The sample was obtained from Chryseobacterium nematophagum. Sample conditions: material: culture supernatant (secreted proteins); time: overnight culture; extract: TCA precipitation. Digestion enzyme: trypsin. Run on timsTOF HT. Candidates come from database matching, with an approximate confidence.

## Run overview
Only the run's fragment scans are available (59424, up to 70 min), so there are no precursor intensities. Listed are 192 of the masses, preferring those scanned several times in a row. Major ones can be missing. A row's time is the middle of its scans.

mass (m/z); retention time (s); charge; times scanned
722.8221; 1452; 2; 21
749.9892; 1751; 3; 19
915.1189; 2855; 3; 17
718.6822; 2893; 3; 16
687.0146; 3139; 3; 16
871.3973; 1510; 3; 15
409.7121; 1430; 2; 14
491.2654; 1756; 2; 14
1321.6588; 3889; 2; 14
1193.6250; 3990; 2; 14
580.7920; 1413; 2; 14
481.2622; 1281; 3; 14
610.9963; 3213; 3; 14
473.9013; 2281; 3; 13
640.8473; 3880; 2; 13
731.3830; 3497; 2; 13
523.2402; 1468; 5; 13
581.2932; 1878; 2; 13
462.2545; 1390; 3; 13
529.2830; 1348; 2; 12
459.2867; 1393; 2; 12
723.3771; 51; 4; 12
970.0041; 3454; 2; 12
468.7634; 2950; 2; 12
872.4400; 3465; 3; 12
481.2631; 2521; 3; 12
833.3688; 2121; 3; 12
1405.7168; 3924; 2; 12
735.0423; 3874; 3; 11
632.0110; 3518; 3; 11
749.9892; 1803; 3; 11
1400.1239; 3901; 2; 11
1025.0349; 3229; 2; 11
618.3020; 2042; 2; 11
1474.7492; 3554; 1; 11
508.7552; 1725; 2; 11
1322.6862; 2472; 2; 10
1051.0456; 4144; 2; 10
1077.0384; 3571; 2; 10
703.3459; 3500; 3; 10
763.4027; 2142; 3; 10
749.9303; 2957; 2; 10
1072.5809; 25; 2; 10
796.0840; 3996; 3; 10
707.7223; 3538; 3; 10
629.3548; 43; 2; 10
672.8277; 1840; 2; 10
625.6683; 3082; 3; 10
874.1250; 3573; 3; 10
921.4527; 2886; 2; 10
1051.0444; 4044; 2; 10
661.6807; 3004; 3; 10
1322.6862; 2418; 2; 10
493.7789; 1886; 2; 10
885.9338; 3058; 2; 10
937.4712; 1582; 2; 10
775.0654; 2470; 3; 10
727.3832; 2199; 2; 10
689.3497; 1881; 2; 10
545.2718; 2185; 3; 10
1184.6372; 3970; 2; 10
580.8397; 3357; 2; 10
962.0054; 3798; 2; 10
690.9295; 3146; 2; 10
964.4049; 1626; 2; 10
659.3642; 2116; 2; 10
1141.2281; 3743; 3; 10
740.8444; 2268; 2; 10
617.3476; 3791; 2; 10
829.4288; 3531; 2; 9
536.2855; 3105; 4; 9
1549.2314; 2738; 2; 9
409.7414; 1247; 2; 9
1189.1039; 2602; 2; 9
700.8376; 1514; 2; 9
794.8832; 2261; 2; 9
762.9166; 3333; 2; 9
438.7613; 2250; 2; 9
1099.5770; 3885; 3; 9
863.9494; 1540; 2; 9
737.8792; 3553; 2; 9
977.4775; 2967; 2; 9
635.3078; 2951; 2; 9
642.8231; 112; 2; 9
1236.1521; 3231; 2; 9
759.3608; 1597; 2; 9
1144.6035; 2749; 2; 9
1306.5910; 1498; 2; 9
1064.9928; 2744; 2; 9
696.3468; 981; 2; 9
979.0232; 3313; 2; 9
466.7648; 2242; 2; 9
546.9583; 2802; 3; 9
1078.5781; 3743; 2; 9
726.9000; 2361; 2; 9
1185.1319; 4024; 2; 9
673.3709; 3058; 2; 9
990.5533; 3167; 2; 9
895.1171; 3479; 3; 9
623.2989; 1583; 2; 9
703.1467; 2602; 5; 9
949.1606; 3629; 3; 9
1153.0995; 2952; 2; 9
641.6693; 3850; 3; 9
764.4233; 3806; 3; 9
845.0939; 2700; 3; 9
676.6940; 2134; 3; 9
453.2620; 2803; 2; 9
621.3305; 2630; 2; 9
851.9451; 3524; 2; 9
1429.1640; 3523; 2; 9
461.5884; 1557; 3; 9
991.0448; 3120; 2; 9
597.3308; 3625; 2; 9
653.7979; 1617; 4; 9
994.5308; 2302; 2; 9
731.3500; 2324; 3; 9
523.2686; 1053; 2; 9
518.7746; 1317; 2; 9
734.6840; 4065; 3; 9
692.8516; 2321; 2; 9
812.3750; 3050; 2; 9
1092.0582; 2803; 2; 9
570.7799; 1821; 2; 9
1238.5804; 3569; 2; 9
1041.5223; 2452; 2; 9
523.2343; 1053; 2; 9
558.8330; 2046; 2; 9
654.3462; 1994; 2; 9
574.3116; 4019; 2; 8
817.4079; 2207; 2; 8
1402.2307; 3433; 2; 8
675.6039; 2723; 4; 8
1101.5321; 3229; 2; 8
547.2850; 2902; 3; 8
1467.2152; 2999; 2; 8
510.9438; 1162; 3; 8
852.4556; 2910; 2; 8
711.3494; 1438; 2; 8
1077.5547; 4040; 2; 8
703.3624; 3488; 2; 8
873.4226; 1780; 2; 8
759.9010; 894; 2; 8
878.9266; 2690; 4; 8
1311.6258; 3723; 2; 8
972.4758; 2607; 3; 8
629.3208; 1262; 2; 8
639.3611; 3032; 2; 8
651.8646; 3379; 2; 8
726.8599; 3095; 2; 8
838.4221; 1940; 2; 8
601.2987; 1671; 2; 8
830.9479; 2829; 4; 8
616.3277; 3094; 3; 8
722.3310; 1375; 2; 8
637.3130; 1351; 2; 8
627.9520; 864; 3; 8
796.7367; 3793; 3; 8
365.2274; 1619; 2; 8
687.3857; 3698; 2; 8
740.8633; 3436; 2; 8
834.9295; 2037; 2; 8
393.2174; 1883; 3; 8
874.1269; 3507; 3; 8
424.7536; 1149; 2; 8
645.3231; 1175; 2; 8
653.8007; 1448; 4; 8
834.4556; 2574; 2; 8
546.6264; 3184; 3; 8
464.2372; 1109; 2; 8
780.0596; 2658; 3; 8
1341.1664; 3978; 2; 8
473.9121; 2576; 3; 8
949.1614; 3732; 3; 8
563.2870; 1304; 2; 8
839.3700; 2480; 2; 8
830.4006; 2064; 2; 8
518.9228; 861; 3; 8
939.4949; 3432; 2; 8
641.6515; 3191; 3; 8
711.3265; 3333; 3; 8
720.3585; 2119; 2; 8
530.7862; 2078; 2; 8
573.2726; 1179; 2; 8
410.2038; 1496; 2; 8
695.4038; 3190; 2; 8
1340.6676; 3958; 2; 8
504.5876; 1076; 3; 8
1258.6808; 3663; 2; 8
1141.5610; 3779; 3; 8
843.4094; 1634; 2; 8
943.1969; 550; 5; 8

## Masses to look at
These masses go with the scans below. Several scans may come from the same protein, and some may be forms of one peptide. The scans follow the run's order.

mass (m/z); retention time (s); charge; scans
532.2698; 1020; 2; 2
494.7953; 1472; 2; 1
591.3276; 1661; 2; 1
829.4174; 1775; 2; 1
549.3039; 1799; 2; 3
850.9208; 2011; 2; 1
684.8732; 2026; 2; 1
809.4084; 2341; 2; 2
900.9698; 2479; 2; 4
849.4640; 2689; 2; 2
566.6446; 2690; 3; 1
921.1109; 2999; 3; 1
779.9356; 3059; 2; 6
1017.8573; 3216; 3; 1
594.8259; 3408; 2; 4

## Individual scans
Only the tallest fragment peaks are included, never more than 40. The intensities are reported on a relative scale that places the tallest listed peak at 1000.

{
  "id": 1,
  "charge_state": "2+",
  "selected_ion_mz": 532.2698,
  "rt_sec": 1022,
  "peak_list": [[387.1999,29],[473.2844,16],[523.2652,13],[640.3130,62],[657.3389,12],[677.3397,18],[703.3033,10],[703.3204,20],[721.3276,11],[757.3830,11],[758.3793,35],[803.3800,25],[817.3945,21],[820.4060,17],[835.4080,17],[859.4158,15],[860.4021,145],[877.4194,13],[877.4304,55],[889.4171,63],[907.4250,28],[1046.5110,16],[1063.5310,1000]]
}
Peak annotations:
y3 +PDR 387.1999
y6 +GGR 657.3389
y7 +Y 820.4060
y8 +G 877.4304
b7 677.3397
b9 +PD 889.4171
y6-NH3 640.3130
y7-NH3 803.3800
y8-H2O 859.4158
y8-NH3 860.4021
precursor-H2O++ 523.2652
precursor 1063.5310
Candidate peptides:
- SVGYGGRPDR	0.99

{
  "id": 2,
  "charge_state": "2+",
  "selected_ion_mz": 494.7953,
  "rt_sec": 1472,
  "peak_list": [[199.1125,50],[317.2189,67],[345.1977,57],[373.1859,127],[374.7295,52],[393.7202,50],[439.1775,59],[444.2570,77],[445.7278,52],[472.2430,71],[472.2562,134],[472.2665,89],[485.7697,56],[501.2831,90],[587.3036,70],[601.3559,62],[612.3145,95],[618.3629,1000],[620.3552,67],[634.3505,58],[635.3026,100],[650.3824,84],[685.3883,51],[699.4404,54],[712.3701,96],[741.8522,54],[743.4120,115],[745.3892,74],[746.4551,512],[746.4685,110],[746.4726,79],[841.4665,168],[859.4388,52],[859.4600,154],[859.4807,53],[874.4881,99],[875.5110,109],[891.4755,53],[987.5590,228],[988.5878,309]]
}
Peak annotations:
y3 +AVK 317.2189
y6 +PGF 618.3629
y7 +K 746.4551
b7 743.4120
precursor 988.5878
PGFA internal 373.1859
PGFAV internal 472.2562
Candidate peptides:
- LEKPGFAVK	0.98

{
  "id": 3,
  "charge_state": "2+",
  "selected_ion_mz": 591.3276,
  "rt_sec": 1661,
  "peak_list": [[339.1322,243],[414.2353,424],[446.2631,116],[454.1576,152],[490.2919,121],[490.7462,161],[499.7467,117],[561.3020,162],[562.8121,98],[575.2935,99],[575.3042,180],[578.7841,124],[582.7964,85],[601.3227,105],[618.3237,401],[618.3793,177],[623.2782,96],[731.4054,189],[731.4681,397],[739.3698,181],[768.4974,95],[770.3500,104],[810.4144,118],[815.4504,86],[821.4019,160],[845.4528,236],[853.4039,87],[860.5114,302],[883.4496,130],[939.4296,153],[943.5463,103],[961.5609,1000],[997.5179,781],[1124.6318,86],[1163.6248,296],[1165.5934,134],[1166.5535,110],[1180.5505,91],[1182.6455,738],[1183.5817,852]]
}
Peak annotations:
y4 490.2919
y5 +K 618.3793
y6 +L 731.4681
y7 +E 860.5114
y8 +T 961.5609
y9 +Y 1124.6318
y9++ 562.8121
b7 821.4019
y8-H2O 943.5463
Candidate peptides:
- GYTELKELTK	0.99

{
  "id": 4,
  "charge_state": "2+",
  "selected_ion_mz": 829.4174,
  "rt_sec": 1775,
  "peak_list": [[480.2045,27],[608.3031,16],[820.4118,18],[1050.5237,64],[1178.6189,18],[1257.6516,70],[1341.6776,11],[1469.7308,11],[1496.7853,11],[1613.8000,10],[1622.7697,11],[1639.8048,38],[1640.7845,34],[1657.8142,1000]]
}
Peak annotations:
y9 1050.5237
y10 +K 1178.6189
y11 +Y 1341.6776
y12 +Q 1469.7308
b4 480.2045
b5 +K 608.3031
precursor-H2O++ 820.4118
precursor 1657.8142
Candidate peptides:
- TSQYKPIVNIENHD	0.90

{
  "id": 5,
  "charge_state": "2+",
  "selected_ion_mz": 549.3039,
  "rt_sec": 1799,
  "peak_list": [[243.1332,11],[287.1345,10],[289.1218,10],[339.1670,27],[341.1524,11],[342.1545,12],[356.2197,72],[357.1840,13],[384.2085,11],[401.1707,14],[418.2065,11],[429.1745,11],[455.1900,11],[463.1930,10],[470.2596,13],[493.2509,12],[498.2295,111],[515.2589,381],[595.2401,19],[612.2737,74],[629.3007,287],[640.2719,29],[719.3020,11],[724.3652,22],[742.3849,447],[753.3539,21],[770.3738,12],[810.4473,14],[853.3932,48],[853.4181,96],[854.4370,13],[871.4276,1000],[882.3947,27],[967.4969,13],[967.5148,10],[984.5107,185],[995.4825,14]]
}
Peak annotations:
y3 +NER 418.2065
y4 +P 515.2589
y5 +N 629.3007
y6 +L 742.3849
y7 +E 871.4276
y8 +I 984.5107
b3 +IIE 356.2197
y2-NH3 287.1345
y4-NH3 498.2295
y5-NH3 612.2737
y7-H2O 853.4181
IE internal 243.1332
NPNE internal 455.1900
IELN internal 470.2596
Candidate peptides:
- IIELNPNER	0.99

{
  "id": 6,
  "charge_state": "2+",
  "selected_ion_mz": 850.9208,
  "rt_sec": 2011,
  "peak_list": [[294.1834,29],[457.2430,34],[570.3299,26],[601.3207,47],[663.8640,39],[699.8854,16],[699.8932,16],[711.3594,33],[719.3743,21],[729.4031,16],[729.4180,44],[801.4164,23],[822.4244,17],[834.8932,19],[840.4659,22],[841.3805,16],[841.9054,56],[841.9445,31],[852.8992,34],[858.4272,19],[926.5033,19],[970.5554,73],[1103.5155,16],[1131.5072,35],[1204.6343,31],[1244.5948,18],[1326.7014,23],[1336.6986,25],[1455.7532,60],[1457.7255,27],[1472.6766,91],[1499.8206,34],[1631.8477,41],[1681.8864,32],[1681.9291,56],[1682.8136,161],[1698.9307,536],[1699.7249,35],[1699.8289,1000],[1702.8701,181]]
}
Peak annotations:
y2 +FK 294.1834
y3 +Y 457.2430
y4 +I 570.3299
y7 +ENI 926.5033
y11 1326.7014
y11++ 663.8640
y12 +E 1455.7532
b10 1131.5072
b11 +I 1244.5948
y12-H2O++ 719.3743
a10 1103.5155
precursor-H2O++ 841.9054
Candidate peptides:
- NMESNAKENIIYFK	0.90

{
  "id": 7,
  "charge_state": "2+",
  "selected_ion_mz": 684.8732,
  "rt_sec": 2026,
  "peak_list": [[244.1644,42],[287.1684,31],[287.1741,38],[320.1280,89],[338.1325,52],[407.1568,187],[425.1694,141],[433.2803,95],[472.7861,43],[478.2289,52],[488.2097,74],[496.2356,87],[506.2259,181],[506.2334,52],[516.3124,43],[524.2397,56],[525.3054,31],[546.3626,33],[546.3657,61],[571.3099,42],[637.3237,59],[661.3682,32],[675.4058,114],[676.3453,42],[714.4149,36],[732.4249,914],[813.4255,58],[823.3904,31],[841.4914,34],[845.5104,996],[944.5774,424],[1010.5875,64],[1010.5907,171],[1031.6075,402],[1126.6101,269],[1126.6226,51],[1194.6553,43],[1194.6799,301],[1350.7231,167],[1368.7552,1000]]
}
Peak annotations:
y4 433.2803
y5 +I 546.3626
y6 +E 675.4058
y7 +G 732.4249
y8 +I 845.5104
y9 +V 944.5774
y9++ 472.7861
y10 +S 1031.6075
y10++ 516.3124
y11 +Y 1194.6799
b3 +SSY 338.1325
b4 +S 425.1694
b5 +V 524.2397
b6 +I 637.3237
b8 +GE 823.3904
y7-H2O 714.4149
b3-H2O 320.1280
b4-H2O 407.1568
b5-H2O 506.2259
TGK internal 287.1741
Candidate peptides:
- SSYSVIGEITGKK	0.99

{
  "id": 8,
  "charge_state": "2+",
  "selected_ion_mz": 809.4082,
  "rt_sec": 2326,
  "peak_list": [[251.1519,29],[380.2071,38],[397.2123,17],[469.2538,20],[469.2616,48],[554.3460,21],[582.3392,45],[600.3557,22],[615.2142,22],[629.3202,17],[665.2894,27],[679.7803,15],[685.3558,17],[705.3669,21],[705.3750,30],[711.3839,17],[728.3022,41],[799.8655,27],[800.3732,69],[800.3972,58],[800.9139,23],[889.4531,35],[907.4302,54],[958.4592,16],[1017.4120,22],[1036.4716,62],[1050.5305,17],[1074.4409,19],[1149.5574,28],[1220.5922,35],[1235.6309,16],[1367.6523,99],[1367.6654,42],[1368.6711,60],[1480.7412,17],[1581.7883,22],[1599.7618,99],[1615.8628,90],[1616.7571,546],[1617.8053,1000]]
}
Peak annotations:
y7 705.3669
y9 +SD 907.4302
y10 +E 1036.4716
y11 +I 1149.5574
y12 +A 1220.5922
y13 +F 1367.6654
y14 +I 1480.7412
b2 +HI 251.1519
b4 +FA 469.2538
b5 +I 582.3392
b6 +E 711.3839
b3-H2O 380.2071
a5 554.3460
precursor-H2O++ 800.3972
precursor 1617.8053
y13 isotope 1368.6711
Candidate peptides:
- HIFAIESDAGGFTPR	0.99
Likely interfering peptide: C(+57.02)TTDHISMAGPWLK (2+, m/z 808.89): y5 600.3557, b6 728.3022, b9 1017.4120, b10 1074.4409

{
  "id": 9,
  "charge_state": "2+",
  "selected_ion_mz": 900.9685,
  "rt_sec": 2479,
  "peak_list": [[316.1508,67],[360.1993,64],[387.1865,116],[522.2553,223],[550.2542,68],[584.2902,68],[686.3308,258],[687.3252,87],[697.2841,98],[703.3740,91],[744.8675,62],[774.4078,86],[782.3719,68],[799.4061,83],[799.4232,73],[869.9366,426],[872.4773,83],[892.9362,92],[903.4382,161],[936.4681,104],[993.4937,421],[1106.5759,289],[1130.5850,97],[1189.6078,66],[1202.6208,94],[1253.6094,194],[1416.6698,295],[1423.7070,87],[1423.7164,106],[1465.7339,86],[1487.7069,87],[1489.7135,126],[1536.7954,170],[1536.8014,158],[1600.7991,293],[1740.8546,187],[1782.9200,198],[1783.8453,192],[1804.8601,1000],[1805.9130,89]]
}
Peak annotations:
y6 703.3740
y7 +A 774.4078
y10 +EQV 1130.5850
b7-H2O 782.3719
Candidate peptides:
- QMINIAEQVAQNNSIK	0.60
- something else	0.40
Likely interfering peptide: SDIAYM(+15.99)LGHLYYANR (2+, m/z 901.93): b3 316.1508, y3 360.1993, b4 387.1865, b5 550.2542, b6 697.2841, y6 799.4061, y7 936.4681, y8 993.4937, y9 1106.5759, y10 1253.6094, y11 1416.6698, y12 1487.7069, y13 1600.7991

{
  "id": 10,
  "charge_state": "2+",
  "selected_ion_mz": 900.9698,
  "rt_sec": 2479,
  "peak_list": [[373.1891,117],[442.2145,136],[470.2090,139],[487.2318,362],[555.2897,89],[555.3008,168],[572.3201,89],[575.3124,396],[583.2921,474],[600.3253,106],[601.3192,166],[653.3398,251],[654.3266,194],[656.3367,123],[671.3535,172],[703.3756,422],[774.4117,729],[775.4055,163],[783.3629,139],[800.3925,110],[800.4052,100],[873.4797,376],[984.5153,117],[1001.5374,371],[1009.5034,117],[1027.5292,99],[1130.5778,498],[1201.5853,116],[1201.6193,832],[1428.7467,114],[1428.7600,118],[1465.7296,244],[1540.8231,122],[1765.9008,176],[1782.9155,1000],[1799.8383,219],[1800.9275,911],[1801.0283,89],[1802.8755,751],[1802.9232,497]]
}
Peak annotations:
y5 575.3124
y6 +Q 703.3756
y7 +A 774.4117
y8 +V 873.4797
y9 +Q 1001.5374
y10 +E 1130.5778
y11 +A 1201.6193
y11++ 601.3192
y13 +NI 1428.7467
b3 +QMI 373.1891
b4 +N 487.2318
b5 +I 600.3253
b6 +A 671.3535
b7 +E 800.3925
b9 +QV 1027.5292
y9-NH3 984.5153
b4-NH3 470.2090
b5-NH3 583.2921
b6-H2O 653.3398
b6-NH3 654.3266
b7-NH3 783.3629
b9-H2O 1009.5034
a5 572.3201
precursor 1800.9275
Candidate peptides:
- QMINIAEQVAQNNSIK	0.99

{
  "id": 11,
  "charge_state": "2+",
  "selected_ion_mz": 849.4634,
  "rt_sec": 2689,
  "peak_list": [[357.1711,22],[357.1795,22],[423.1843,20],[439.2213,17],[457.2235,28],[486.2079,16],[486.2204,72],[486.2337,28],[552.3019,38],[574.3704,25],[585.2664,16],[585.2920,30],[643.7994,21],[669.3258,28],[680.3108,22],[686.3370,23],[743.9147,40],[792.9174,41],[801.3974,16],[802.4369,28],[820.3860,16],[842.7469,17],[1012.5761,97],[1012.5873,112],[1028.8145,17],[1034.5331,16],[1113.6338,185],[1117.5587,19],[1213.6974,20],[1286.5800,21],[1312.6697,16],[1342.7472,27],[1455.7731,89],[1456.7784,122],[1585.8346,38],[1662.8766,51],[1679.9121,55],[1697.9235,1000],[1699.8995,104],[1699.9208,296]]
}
Peak annotations:
y3 +EYK 439.2213
y4 +L 552.3019
y6 +HI 802.4369
y8 +PL 1012.5873
y9 +T 1113.6338
y12 +DEV 1456.7784
y13++ +Q 792.9174
b3 +LQD 357.1795
b4 +E 486.2204
b5 +V 585.2920
b6 +T 686.3370
precursor 1697.9235
PLHIL internal 574.3704
Candidate peptides:
- LQDEVTPLHILEYK	0.99

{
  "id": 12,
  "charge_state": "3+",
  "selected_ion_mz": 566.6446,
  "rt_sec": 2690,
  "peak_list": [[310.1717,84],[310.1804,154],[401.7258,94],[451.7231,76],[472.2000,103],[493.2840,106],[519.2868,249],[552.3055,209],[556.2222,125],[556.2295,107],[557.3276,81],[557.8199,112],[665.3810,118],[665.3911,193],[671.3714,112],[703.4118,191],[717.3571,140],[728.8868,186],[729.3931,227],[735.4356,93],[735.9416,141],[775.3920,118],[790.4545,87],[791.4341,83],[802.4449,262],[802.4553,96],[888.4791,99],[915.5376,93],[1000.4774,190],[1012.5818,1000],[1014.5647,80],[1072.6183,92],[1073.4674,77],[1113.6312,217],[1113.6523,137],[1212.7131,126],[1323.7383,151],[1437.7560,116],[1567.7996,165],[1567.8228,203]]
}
The same neutral mass as scan 11, at another charge and at about the same time. The peaks in common include scan 11's y4, y6, y8 and y9.
Peak annotations:
y2 +YK 310.1804
y4 +LE 552.3055
y5 +I 665.3911
y6 +H 802.4449
y6++ 401.7258
y7 +L 915.5376
y8 +P 1012.5818
y9 +T 1113.6312
y9++ 557.3276
y10 +V 1212.7131
y11++ +E 671.3714
y12++ +D 728.8868
y11-H2O 1323.7383
y13-NH3 1567.7996
ILEY internal 519.2868
PLHILE internal 703.4118
y12++ isotope 729.3931
Candidate peptides:
- LQDEVTPLHILEYK	0.99

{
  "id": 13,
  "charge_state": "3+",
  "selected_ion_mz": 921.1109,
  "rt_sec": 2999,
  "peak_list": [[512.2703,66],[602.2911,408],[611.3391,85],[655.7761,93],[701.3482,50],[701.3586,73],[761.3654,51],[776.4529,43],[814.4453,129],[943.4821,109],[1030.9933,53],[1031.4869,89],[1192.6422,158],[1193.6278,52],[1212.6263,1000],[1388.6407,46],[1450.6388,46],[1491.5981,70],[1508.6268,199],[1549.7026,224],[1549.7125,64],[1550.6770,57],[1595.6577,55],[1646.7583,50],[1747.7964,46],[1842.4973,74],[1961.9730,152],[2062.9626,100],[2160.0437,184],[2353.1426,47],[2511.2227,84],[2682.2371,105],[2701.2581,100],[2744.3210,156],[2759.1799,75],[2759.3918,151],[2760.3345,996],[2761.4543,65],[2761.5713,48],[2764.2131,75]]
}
Peak annotations:
y5 602.2911
y6 +V 701.3586
y7 +L 814.4453
y8 +E 943.4821
y11 +PTA 1212.6263
y18 1961.9730
y21 +DLY 2353.1426
y23 +GT 2511.2227
b13 1450.6388
b14 +V 1549.7026
b15 +P 1646.7583
b16 +T 1747.7964
b19++ +AEL 1030.9933
b20 +V 2160.0437
PTAEL internal 512.2703
PTAELV internal 611.3391
b19++ isotope 1031.4869
Candidate peptides:
- YSGTDLYPLHDMGVPTAELVPDSQR	0.90

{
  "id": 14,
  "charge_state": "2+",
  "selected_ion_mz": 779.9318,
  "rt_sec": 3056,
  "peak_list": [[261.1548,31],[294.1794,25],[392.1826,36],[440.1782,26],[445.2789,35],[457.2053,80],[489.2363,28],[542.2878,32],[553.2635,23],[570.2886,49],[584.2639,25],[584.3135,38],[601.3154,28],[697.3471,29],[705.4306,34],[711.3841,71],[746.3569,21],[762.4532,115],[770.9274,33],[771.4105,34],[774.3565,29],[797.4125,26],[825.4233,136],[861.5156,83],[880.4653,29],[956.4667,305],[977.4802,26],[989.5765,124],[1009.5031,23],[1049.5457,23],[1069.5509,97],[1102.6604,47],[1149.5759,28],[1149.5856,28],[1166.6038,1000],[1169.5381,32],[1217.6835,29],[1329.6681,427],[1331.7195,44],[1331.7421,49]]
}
Peak annotations:
y2 +NK 261.1548
y4 +AL 445.2789
y6 +FI 705.4306
y7 +G 762.4532
y8 +V 861.5156
y9 +Q 989.5765
y10 +I 1102.6604
y11 +D 1217.6835
y12 +N 1331.7421
b4 457.2053
b5 +I 570.2886
b7 +QV 797.4125
b4-NH3 440.1782
b5-NH3 553.2635
precursor-H2O++ 770.9274
precursor-NH3++ 771.4105
Candidate peptides:
- NLNDIQVGFIALNK	0.99
Likely interfering peptide: EVYPIMNGNFVFK (2+, m/z 779.39): y2 294.1794, b3 392.1826, b4 489.2363, y6 711.3841, y7 825.4233, y8 956.4667, y9 1069.5509, y10 1166.6038, y11 1329.6681

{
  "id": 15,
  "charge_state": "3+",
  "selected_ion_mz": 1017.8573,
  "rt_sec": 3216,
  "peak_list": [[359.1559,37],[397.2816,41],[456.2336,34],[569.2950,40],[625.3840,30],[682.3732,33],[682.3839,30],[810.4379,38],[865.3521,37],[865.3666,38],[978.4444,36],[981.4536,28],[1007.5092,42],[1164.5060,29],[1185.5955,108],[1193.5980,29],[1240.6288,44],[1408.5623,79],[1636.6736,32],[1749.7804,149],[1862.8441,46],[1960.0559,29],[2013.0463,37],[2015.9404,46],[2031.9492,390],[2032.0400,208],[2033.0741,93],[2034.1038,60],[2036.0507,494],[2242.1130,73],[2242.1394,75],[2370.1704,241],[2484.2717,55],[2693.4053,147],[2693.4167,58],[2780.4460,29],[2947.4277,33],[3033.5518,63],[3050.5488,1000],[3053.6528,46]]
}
Peak annotations:
y12 1240.6288
y22 2242.1130
y24 +GA 2370.1704
y24++ 1185.5955
y27 +PII 2693.4053
y28 +S 2780.4460
b4 359.1559
b6 +PI 569.2950
b7 +I 682.3732
b9 +GA 810.4379
Candidate peptides:
- VGDSPIIGAGLFVDNEVGAATATGHGEEVIR	0.60
- something else	0.40

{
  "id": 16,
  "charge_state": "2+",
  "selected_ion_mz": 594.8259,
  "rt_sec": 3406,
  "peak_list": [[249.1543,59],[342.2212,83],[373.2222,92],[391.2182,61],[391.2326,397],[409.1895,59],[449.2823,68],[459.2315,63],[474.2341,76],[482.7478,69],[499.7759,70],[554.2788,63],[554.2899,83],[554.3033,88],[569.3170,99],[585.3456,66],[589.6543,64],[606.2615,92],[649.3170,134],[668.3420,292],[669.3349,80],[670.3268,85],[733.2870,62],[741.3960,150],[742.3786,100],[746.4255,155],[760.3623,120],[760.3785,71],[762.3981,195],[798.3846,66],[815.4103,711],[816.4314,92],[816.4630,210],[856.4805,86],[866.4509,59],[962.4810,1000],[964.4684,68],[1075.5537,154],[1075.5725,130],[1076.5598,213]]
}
Peak annotations:
y3 +PFK 391.2326
y4 +Y 554.3033
y5 +N 668.3420
y6 +F 815.4103
y7 +F 962.4810
y8 +L 1075.5537
y3-H2O 373.2222
y6-NH3 798.3846
FFN internal 409.1895
Candidate peptides:
- ILFFNYPFK	0.99

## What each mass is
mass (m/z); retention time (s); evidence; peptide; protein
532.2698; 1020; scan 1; SVGYGGRPDR; Glycosylasparaginase (A0A3M7LC66)
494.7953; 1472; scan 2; LEKPGFAVK; Glycosylasparaginase (A0A3M7LC66)
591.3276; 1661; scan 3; GYTELKELTK; Carboxypeptidase Q (A0A3M7LAV1)
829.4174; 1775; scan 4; TSQYKPIVNIENHD; Glycosylasparaginase (A0A3M7LC66)
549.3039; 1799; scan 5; IIELNPNER; Glycosylasparaginase (A0A3M7LC66)
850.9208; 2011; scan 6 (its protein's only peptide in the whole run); NMESNAKENIIYFK; Lipoprotein (A0A3M7TI58) (rests on one peptide)
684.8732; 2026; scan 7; SSYSVIGEITGKK; Carboxypeptidase Q (A0A3M7LAV1)
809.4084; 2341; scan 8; HIFAIESDAGGFTPR; Carboxypeptidase Q (A0A3M7LAV1)
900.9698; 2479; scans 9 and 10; QMINIAEQVAQNNSIK; Purine nucleoside phosphorylase (A0A3M7L7N0)
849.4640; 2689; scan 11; LQDEVTPLHILEYK; Purine nucleoside phosphorylase (A0A3M7L7N0)
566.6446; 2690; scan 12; LQDEVTPLHILEYK; Purine nucleoside phosphorylase (A0A3M7L7N0)
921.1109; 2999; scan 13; YSGTDLYPLHDMGVPTAELVPDSQR; Carboxypeptidase Q (A0A3M7LAV1)
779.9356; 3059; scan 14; NLNDIQVGFIALNK; Glycosylasparaginase (A0A3M7LC66)
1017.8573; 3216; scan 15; VGDSPIIGAGLFVDNEVGAATATGHGEEVIR (uncertain); Glycosylasparaginase (A0A3M7LC66), if the peptide is right
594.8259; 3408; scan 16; ILFFNYPFK; Carboxypeptidase Q (A0A3M7LAV1)

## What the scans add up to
- Scans 1, 2, 4, 5 and 14: 5 peptides of Glycosylasparaginase (D1632_13275, A0A3M7LC66). These scans cover residues 77-95, 174-187, 285-298 and 323-331 of its 331 residues. Scan 15 may belong here too.
- Scans 3, 7, 8, 13 and 16: 5 peptides of Carboxypeptidase Q (D1632_09880, A0A3M7LAV1). These scans cover residues 40-49, 150-158, 254-266, 343-357 and 390-414 of its 452 residues.
- Scans 10, 11 and 12: 2 peptides of Purine nucleoside phosphorylase (D1632_17085, A0A3M7L7N0). These scans cover residues 33-46 and 161-176 of its 270 residues. Scan 9 may belong here too.